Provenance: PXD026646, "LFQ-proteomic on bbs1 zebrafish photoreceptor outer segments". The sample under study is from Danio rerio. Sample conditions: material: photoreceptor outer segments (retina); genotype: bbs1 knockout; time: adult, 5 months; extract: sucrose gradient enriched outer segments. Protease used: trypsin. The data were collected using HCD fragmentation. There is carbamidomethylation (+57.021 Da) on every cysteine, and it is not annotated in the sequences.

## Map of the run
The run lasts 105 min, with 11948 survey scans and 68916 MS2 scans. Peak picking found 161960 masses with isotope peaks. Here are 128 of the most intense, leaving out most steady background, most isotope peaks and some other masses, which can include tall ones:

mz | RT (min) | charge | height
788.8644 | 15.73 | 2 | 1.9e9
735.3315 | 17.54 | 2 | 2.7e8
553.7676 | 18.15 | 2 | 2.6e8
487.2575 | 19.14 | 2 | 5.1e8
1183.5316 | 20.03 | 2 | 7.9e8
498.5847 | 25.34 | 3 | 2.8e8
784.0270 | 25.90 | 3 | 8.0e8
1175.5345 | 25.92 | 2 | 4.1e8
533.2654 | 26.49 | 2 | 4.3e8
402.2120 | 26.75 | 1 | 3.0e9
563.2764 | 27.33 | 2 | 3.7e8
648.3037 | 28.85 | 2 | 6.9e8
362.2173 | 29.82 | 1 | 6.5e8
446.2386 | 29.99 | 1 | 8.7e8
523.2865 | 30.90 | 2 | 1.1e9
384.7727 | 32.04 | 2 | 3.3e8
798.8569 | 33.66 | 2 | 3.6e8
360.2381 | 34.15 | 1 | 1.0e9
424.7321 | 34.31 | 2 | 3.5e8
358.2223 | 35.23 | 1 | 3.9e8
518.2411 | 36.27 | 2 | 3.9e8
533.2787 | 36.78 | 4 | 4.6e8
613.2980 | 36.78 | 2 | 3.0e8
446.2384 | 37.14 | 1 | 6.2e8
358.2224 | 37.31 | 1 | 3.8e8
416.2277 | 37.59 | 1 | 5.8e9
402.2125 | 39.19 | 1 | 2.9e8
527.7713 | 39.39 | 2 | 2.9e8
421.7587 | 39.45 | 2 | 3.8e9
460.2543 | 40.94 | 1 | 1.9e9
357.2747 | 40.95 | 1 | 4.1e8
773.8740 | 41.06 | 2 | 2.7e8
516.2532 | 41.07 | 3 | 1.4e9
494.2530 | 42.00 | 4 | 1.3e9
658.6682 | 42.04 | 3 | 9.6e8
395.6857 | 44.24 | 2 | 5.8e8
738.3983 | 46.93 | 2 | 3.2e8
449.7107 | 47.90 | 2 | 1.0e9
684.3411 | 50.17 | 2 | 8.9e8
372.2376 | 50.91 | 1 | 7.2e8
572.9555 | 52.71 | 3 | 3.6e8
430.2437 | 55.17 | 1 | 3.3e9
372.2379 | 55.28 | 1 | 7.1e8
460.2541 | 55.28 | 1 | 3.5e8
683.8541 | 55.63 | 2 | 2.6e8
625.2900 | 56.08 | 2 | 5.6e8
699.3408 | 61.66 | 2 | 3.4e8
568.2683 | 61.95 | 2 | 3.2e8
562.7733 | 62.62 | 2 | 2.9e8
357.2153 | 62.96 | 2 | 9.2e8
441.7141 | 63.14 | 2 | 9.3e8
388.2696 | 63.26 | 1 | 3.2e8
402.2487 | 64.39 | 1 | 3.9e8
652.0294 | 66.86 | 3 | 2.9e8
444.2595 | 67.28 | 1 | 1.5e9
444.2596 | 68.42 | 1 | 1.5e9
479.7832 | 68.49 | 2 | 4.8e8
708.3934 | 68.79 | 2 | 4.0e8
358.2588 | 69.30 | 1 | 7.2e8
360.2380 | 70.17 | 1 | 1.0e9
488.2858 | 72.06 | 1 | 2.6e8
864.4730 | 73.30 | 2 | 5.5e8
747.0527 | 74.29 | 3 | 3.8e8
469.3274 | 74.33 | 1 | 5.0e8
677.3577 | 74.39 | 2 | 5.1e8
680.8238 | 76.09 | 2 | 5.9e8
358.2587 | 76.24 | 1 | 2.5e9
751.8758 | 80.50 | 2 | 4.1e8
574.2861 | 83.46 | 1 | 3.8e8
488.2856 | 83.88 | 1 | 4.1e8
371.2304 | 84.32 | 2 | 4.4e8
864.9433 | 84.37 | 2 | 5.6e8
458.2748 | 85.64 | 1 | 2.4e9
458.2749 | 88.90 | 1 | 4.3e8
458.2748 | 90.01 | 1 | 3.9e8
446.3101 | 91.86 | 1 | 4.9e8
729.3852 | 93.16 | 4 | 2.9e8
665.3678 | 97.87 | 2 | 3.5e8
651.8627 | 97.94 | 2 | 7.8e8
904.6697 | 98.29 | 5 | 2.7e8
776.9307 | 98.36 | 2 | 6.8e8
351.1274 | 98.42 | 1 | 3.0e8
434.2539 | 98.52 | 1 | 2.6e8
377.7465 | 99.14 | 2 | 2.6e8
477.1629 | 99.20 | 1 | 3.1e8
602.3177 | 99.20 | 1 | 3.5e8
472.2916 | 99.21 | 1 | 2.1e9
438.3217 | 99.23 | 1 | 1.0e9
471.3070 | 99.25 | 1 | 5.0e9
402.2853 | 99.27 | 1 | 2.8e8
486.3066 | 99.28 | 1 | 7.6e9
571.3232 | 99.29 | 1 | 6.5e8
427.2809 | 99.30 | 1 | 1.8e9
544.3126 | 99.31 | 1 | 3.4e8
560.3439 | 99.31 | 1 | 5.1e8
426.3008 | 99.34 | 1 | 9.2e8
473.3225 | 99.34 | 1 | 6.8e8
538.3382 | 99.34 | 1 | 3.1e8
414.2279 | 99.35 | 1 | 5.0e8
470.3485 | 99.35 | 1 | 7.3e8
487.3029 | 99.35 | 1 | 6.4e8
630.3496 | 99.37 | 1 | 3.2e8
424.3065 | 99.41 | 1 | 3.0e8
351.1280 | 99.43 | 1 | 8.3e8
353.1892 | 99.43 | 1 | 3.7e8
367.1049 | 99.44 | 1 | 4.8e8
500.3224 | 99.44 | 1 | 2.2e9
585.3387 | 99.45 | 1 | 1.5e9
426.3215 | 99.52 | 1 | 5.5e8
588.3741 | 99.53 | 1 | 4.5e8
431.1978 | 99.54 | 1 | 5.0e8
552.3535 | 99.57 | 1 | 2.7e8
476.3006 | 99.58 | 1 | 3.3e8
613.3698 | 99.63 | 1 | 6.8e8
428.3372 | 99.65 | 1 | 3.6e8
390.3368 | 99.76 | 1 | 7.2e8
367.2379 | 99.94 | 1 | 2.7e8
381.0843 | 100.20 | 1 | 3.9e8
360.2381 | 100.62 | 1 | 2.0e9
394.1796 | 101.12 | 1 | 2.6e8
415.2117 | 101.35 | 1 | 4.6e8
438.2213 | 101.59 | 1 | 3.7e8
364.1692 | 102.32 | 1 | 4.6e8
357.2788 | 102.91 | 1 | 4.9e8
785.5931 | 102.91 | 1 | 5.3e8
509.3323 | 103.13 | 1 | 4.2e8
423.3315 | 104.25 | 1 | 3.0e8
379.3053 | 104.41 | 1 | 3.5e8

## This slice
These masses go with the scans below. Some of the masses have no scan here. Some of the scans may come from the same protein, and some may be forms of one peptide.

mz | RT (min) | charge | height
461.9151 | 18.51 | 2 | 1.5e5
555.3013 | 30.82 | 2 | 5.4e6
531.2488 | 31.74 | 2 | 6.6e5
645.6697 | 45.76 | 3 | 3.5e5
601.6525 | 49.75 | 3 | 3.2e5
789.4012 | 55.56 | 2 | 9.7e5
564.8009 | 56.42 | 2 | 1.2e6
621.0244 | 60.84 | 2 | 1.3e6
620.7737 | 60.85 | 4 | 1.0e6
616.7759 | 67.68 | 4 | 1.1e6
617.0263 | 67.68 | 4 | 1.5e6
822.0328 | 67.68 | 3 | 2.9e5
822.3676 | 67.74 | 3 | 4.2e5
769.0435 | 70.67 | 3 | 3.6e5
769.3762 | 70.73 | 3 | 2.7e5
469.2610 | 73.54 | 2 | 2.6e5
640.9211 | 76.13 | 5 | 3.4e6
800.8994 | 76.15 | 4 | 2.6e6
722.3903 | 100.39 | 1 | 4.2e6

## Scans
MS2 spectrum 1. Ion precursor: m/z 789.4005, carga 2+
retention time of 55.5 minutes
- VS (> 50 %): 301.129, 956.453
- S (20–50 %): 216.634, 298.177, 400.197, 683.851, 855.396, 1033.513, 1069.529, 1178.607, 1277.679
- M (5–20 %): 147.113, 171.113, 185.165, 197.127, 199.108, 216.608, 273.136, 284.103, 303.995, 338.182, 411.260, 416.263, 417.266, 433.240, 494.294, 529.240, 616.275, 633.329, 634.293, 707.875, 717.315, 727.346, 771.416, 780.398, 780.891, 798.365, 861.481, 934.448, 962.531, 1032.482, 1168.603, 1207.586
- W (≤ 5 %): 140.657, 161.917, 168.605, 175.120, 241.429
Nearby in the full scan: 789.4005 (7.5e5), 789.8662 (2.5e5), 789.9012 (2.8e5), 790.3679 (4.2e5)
Best match: YHVSETPFAISAQK - 99%
Source protein: NADH dehydrogenase [ubiquinone] 1 beta subcomplex subunit 6 (ndufb6, Q6PBJ6)
Matched peaks:
147.113: y1 +K
433.240: y4 +SAQ
861.481: y8
962.531: y9 +T
1178.607: y11 +SE
1277.679: y12 +V
707.875: y13 2+ +H
301.129: b2 +YH
400.197: b3 +V
616.275: b5 +SE
717.315: b6 +T
1032.482: b9 +PFA
273.136: a2
780.398: prec-H2O 2+
780.891: prec-NH3 2+

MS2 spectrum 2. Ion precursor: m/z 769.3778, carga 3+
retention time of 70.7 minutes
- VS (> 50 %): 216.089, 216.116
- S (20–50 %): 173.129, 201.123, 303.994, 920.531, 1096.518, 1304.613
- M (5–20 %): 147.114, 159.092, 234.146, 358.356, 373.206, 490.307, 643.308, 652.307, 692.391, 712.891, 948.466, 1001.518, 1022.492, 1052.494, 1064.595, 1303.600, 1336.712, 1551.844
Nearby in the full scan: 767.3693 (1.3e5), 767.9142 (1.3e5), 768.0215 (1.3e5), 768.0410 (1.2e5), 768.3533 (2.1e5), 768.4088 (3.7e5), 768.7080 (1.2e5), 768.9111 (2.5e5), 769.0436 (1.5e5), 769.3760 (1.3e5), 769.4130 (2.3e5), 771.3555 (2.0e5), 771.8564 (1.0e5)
Best match: ISDESLDKIPEEEEEAPVFK via the M+2 peak - 90%
Source protein: Sodium-dependent phosphate transporter 2 isoform X1 (slc20a2, A0AC58G7F3)
Matched peaks:
147.114: y1 +K
490.307: y4 +PVF
948.466: y8
1303.600: y11 +PEE
652.307: y11 2+
1052.494: y18 2+
201.123: b2 +IS
1001.518: b9
643.308: y11-H2O 2+
173.129: a2
1304.613: y11 M+1

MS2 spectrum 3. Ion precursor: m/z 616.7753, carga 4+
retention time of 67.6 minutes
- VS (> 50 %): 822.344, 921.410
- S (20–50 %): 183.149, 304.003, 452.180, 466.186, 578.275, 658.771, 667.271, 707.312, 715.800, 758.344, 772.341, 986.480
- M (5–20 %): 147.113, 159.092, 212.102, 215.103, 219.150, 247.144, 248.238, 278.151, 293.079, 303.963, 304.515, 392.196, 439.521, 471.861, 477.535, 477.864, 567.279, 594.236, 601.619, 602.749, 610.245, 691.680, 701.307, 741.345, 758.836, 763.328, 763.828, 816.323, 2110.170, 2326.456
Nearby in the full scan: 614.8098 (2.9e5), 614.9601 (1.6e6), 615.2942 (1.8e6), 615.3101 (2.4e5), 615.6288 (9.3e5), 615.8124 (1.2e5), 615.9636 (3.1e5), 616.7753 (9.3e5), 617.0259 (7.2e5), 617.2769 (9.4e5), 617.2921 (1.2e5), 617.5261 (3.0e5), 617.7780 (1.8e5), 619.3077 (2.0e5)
Best match: NPDFHGFHHDEPIVDEWNMK - 99%
Source protein: NADH dehydrogenase [ubiquinone] 1 beta subcomplex subunit 11, mitochondrial (ndufb11, Q1LYN0)
Matched peaks:
147.113: y1 +K
278.151: y2 +M
392.196: y3 +N
578.275: y4 +W
707.312: y5 +E
822.344: y6 +D
921.410: y7 +V
212.102: b2 +NP
602.749: b10 2+
667.271: b11 2+ +E
715.800: b12 2+ +P
477.535: b12 3+
772.341: b13 2+ +I
594.236: b5-NH3
763.328: b13-H2O 2+
763.828: b13-NH3 2+
215.103: int(VD)
701.307: int(PDFHGF)
159.092: imm(W)

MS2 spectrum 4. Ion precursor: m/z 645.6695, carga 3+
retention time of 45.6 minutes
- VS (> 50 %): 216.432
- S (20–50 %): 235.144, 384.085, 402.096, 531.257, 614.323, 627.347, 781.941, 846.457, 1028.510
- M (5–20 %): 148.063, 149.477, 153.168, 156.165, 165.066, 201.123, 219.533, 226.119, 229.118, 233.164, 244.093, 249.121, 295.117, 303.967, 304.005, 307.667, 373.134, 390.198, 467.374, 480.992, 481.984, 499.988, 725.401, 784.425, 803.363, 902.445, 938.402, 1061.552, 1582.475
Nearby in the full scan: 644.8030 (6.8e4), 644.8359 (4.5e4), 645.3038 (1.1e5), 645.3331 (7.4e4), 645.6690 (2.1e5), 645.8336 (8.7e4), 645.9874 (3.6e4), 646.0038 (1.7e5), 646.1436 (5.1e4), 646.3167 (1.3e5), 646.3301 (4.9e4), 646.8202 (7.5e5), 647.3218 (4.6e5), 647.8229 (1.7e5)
Best match: DQELSPREPVVAPSTPGR - 90%
Source protein: NADH dehydrogenase [ubiquinone] 1 beta subcomplex subunit 6 (ndufb6, Q6PBJ6)
Matched peaks:
614.323: y6
307.667: y6 2+
784.425: y8 +VA
725.401: y14 2+
781.941: y15 2+ +L
846.457: y16 2+ +E
244.093: b2 +DQ
373.134: b3 +E

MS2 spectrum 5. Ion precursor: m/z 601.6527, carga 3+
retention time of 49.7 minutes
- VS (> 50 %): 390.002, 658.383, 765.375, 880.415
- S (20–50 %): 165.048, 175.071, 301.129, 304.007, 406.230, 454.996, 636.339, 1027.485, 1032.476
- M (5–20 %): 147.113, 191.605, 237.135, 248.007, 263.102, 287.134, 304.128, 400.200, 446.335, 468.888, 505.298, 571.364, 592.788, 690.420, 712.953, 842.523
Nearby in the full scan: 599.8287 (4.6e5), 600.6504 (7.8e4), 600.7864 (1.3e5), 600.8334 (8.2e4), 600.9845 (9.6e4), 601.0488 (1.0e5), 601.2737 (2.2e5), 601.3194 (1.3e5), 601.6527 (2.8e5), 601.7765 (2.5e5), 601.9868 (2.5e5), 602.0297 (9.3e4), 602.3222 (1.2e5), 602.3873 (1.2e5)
Relative to scan 1, this peptide measures about 225.15 Da heavier. Recurring here: scan 1's b2, b3, b9 and y1. Shifted by that mass: scan 1's y4 to 658.383 (y6 here).
Best match: YHVSETPFAISAQKPK - 90%
Source protein: NADH dehydrogenase [ubiquinone] 1 beta subcomplex subunit 6 (ndufb6, Q6PBJ6)
Matched peaks:
147.113: y1 +K
571.364: y5
658.383: y6 +S
842.523: y8 +AI
301.129: b2 +YH
400.200: b3 +V
1032.476: b9
287.134: int(SAQ)

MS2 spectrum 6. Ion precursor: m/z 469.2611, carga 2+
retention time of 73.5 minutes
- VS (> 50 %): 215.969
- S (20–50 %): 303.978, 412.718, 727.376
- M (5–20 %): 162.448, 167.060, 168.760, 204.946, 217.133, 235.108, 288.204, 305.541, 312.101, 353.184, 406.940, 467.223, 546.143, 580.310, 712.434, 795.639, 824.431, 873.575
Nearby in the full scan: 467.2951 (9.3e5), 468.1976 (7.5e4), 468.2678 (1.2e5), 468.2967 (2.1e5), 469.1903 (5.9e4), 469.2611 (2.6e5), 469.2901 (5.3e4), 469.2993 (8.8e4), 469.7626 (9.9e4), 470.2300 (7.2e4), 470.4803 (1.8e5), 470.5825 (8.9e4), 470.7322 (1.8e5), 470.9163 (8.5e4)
Best match: IPFLEYR - 98%
Source protein: Plexin A3 (plxna3, B0S5N4)
Matched peaks:
467.223: y3 +EYR
580.310: y4 +L
727.376: y5 +F
824.431: y6 +P
412.718: y6 2+

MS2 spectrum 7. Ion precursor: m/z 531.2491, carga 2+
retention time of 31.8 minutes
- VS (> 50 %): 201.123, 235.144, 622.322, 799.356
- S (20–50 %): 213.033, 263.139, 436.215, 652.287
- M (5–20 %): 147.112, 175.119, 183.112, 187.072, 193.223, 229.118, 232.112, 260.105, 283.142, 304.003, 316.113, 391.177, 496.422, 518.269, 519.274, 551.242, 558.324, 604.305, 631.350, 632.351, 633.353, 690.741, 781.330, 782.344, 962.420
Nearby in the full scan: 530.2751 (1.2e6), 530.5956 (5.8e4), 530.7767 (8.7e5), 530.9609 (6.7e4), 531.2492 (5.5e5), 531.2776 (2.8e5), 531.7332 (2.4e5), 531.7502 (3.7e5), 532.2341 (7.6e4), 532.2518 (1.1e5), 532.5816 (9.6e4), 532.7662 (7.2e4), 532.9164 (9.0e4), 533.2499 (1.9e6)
Best match: VYFTDSSSR - 99%
Source protein: Adipocyte plasma membrane-associated protein (apmap, Q803F5)
Matched peaks:
175.119: y1 +R
436.215: y4 +SSS
551.242: y5 +D
652.287: y6 +T
799.356: y7 +F
962.420: y8 +Y
263.139: b2 +VY
391.177: y7-H2O 2+
235.144: a2

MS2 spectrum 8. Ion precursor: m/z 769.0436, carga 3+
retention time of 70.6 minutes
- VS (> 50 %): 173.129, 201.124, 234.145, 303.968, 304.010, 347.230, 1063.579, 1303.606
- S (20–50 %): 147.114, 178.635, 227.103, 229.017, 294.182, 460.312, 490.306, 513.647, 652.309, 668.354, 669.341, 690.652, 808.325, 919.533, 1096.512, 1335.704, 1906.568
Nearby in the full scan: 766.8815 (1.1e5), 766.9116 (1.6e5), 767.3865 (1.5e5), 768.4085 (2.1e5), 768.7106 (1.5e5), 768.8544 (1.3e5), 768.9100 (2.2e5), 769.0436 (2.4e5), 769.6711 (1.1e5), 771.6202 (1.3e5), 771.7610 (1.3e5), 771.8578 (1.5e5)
Best match: ISDESLDKIPEEEEEAPVFK via the M+1 peak - 90%
Source protein: Sodium-dependent phosphate transporter 2 isoform X1 (slc20a2, A0AC58G7F3)
Matched peaks:
147.114: y1 +K
294.182: y2 +F
490.306: y4 +PV
1303.606: y11
652.309: y11 2+
201.124: b2 +IS
173.129: a2

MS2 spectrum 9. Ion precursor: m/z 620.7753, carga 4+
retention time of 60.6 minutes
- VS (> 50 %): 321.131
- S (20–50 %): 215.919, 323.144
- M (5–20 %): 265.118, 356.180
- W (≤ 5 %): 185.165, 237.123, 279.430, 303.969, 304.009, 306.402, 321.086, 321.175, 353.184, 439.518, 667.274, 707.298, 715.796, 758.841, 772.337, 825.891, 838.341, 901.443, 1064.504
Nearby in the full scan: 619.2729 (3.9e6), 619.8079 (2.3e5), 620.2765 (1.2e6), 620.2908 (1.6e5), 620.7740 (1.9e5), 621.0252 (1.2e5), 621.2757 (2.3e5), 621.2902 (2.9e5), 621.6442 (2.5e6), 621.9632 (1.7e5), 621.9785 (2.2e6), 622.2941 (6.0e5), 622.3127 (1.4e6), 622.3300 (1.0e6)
Compared with scan 3, this peptide measures about 16.00 Da heavier. Recurring here: scan 3's b11 2+, b12 2+ and b13 2+. Shifted by that mass: that scan's y6 to 838.341.
Best match: NPDFHGFHHDEPIVDEWNM[Oxidation]K - 60%; none of these - 40%
Source protein: NADH dehydrogenase [ubiquinone] 1 beta subcomplex subunit 11, mitochondrial (ndufb11, Q1LYN0), if the peptide is right
Matched peaks:
838.341: y6
667.274: b11 2+
715.796: b12 2+ +P
772.337: b13 2+ +I

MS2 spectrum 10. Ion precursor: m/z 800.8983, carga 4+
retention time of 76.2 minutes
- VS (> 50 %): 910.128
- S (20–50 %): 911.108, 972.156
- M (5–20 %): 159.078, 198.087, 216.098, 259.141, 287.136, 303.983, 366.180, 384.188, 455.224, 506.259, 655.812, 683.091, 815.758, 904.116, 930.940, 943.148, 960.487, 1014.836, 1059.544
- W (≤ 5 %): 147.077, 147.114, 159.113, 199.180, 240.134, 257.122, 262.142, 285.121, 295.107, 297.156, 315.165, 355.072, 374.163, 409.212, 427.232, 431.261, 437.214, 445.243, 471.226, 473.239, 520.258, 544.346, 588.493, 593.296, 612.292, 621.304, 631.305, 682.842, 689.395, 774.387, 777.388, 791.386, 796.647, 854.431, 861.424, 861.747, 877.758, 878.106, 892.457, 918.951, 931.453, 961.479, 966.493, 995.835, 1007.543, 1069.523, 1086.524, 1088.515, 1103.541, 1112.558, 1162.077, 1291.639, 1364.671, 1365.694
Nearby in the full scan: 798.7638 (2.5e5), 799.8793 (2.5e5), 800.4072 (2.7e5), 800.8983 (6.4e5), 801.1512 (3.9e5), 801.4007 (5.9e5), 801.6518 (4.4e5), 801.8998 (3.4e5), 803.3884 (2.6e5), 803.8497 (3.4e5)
Best match: ASGASVPADLRPFAPPLQDSHGHAEVSPFDK - 99%
Source protein: NADH dehydrogenase [ubiquinone] 1 beta subcomplex subunit 11, mitochondrial (ndufb11, Q1LYN0)
Matched peaks:
147.114: y1 +K
262.142: y2 +D
409.212: y3 +F
506.259: y4 +P
593.296: y5 +S
297.156: y5 2+
892.457: y8 +AEV
1086.524: y10 +GH
612.292: y11 2+ +H
655.812: y12 2+ +S
930.940: y17 2+
1088.515: y20 2+ +PFA
815.758: y22 3+ +LR
877.758: y24 3+ +AD
1364.671: y25 2+ +P
910.128: y25 3+
943.148: y26 3+ +V
972.156: y27 3+ +S
995.835: y28 3+ +A
1014.836: y29 3+ +G
159.078: b2 +AS
216.098: b3 +G
287.136: b4 +A
374.163: b5 +S
473.239: b6 +V
931.453: b28 3+
198.087: b3-H2O
455.224: b6-H2O
1007.543: b11-H2O
259.141: a4
445.243: a6
796.647: prec-NH3 4+
315.165: int(GASV)
437.214: int(HAEV)

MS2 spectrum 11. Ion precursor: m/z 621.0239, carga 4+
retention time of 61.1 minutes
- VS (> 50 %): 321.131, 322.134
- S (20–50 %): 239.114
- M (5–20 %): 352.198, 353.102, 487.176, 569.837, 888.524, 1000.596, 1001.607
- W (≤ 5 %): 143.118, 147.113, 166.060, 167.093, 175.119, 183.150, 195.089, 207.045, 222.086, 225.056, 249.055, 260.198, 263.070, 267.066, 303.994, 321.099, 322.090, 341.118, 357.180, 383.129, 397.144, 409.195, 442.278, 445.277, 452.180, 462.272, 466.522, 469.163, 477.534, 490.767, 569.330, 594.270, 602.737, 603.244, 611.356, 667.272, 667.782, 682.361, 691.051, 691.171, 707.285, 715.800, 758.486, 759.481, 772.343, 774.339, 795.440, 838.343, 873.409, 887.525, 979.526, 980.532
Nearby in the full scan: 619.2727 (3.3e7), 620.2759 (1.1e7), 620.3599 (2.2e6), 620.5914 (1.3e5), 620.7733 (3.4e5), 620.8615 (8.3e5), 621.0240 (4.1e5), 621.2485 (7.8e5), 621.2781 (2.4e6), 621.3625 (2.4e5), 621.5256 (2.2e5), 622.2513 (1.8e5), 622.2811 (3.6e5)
Best match: NPDFHGFHHDEPIVDEWNM[Oxidation]K via the M+1 peak - 65%; none of these - 35%
Source protein: NADH dehydrogenase [ubiquinone] 1 beta subcomplex subunit 11, mitochondrial (ndufb11, Q1LYN0), if the peptide is right
Matched peaks:
147.113: y1 +K
594.270: y4 +WNM[Oxidation]
838.343: y6 +DE
667.272: b11 2+
715.800: b12 2+ +P
477.534: b12 3+
772.343: b13 2+ +I
774.339: y6-CH4SO
873.409: y7-CH4SO
707.285: b12-NH3 2+

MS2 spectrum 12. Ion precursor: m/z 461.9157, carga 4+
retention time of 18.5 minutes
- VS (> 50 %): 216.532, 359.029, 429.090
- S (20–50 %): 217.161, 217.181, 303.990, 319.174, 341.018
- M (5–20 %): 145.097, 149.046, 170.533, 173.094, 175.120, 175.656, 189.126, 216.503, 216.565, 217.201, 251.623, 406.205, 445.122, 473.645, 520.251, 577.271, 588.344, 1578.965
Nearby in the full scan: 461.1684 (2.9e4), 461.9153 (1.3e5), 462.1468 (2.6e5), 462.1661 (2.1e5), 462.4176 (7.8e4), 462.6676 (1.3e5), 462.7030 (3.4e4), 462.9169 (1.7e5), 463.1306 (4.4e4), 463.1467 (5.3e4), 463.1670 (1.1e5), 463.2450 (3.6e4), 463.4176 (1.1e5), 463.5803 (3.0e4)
Best match: unassigned

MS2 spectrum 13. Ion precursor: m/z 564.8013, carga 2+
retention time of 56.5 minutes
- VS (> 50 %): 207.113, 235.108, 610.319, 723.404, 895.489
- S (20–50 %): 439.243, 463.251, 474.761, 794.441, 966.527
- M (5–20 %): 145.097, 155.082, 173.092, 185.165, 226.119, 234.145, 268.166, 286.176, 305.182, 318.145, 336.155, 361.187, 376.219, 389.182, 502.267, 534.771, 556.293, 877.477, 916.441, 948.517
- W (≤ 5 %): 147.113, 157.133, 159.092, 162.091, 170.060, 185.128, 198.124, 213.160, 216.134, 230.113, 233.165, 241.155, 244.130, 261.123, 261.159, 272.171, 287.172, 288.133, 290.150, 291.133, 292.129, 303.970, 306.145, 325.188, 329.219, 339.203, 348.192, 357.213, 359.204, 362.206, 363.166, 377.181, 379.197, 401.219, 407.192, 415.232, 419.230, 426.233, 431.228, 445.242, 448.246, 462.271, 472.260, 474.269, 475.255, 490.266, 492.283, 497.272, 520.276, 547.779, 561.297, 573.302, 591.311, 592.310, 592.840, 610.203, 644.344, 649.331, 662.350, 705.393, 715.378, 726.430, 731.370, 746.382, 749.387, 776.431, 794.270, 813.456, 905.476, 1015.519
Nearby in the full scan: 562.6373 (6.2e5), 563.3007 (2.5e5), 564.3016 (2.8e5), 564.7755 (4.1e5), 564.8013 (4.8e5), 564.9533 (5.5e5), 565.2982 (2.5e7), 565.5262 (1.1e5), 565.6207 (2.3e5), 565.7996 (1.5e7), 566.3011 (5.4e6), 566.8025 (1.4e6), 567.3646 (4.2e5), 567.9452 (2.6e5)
Best match: unassigned
Several fragments fit a peptide of similar m/z: YATALFSAASK (2+), giving y1 147.113, y2 234.145, b2 235.108, y3 305.182, b3 336.155, y4 376.219, b4 407.192, y5 463.251, b5 520.276, y6 610.319, y7 723.404, y8 794.441, y9 895.489, y10 966.527

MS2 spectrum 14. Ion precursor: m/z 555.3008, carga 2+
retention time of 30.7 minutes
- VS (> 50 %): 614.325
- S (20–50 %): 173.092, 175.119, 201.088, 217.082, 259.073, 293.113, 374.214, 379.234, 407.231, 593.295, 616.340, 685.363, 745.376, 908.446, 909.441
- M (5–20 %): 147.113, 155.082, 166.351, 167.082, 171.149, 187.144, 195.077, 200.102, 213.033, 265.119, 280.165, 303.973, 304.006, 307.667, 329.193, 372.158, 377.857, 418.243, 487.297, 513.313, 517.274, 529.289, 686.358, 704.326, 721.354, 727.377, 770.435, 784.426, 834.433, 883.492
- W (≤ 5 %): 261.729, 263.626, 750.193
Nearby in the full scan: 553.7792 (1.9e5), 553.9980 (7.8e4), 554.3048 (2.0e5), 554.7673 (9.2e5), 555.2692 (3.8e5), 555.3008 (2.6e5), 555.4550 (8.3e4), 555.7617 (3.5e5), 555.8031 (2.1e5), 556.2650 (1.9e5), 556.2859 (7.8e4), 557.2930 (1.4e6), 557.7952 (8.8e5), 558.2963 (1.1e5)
Against scan 4, the neutral mass is about 825.40 Da lighter. Shared peaks include scan 4's y6, y6 2+ and y8.
Best match: EPVVAPSTPGR - 99%
Source protein: NADH dehydrogenase [ubiquinone] 1 beta subcomplex subunit 6 (ndufb6, Q6PBJ6)
Matched peaks:
175.119: y1 +R
329.193: y3 +PG
517.274: y5 +ST
614.325: y6 +P
307.667: y6 2+
685.363: y7 +A
784.426: y8 +V
883.492: y9 +V
407.231: b4-H2O

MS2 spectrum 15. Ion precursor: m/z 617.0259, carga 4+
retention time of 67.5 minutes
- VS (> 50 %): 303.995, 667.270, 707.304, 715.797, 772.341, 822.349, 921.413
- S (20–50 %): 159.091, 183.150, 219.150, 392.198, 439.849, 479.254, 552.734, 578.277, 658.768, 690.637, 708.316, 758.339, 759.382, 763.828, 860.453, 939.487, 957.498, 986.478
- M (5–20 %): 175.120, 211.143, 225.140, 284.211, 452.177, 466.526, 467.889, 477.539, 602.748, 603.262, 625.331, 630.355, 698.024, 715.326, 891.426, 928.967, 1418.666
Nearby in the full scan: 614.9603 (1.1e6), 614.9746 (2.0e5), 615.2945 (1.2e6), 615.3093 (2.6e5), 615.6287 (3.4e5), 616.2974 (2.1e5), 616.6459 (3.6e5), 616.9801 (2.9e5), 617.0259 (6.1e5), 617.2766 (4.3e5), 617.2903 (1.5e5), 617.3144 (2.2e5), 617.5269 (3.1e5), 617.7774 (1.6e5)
Best match: NPDFHGFHHDEPIVDEWNMK via the M+1 peak - 90%
Source protein: NADH dehydrogenase [ubiquinone] 1 beta subcomplex subunit 11, mitochondrial (ndufb11, Q1LYN0)
Matched peaks:
392.198: y3 +NMK
578.277: y4 +W
822.349: y6 +DE
921.413: y7 +V
602.748: b10 2+
667.270: b11 2+ +E
715.797: b12 2+ +P
477.539: b12 3+
772.341: b13 2+ +I
658.768: b11-NH3 2+
763.828: b13-NH3 2+
183.150: int(PI-CO)
211.143: int(PI)
159.091: imm(W)

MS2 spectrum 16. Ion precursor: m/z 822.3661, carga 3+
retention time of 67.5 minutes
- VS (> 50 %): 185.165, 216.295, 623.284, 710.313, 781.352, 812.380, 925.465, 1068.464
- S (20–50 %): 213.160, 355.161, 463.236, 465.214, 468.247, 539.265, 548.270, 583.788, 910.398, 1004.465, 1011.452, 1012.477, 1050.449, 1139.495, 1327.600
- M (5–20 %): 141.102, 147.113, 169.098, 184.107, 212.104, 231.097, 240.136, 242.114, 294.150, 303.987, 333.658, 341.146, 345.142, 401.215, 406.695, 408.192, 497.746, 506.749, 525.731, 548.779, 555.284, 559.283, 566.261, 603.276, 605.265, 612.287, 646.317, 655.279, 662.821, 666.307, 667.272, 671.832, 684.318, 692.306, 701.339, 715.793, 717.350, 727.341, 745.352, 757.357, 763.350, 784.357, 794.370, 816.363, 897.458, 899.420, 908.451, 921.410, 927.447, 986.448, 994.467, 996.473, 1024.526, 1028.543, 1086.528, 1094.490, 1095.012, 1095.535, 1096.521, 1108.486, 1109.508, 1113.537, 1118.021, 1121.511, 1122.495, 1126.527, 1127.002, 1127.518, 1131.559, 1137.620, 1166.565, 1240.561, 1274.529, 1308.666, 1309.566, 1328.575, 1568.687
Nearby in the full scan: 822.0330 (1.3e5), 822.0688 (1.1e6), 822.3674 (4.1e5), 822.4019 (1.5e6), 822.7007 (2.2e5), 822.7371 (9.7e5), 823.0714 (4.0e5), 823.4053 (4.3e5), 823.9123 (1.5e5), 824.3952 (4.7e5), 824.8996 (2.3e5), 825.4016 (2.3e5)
Best match: unassigned

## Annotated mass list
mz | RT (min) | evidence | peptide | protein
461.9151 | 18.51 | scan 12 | unknown | -
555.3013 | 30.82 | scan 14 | EPVVAPSTPGR | ndufb6
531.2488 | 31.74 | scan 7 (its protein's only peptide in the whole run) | VYFTDSSSR | apmap (rests on one peptide)
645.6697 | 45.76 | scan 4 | DQELSPREPVVAPSTPGR | ndufb6
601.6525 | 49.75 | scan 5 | YHVSETPFAISAQKPK | ndufb6
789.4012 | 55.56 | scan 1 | YHVSETPFAISAQK | ndufb6
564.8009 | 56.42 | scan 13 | unknown | -
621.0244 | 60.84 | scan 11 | NPDFHGFHHDEPIVDEWNM[Oxidation]K via the M+1 peak (uncertain) | ndufb11, if the peptide is right
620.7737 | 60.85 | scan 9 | NPDFHGFHHDEPIVDEWNM[Oxidation]K (uncertain) | ndufb11, if the peptide is right
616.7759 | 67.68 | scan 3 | NPDFHGFHHDEPIVDEWNMK | ndufb11
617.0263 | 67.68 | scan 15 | NPDFHGFHHDEPIVDEWNMK via the M+1 peak | ndufb11
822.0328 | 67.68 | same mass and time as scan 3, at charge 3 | NPDFHGFHHDEPIVDEWNMK | ndufb11
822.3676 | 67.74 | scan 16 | unknown | -
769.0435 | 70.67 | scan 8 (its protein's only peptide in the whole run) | ISDESLDKIPEEEEEAPVFK via the M+1 peak | slc20a2 (rests on one peptide)
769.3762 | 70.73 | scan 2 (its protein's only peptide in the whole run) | ISDESLDKIPEEEEEAPVFK via the M+2 peak | slc20a2 (rests on one peptide)
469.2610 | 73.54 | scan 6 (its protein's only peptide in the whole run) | IPFLEYR | plxna3 (rests on one peptide)
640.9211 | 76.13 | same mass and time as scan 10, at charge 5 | ASGASVPADLRPFAPPLQDSHGHAEVSPFDK | ndufb11
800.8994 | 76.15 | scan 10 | ASGASVPADLRPFAPPLQDSHGHAEVSPFDK | ndufb11
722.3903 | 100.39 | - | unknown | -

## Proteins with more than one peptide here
- Scans 1, 4, 5 and 14: 4 peptides of NADH dehydrogenase [ubiquinone] 1 beta subcomplex subunit 6 (ndufb6, Q6PBJ6). These scans cover residues 25-42 and 88-103 of its 128 residues.
- Scans 3, 10 and 15: 2 peptides of NADH dehydrogenase [ubiquinone] 1 beta subcomplex subunit 11, mitochondrial (ndufb11, Q1LYN0). These scans cover residues 34-84 of its 150 residues. Scans 9 and 11 may belong here too.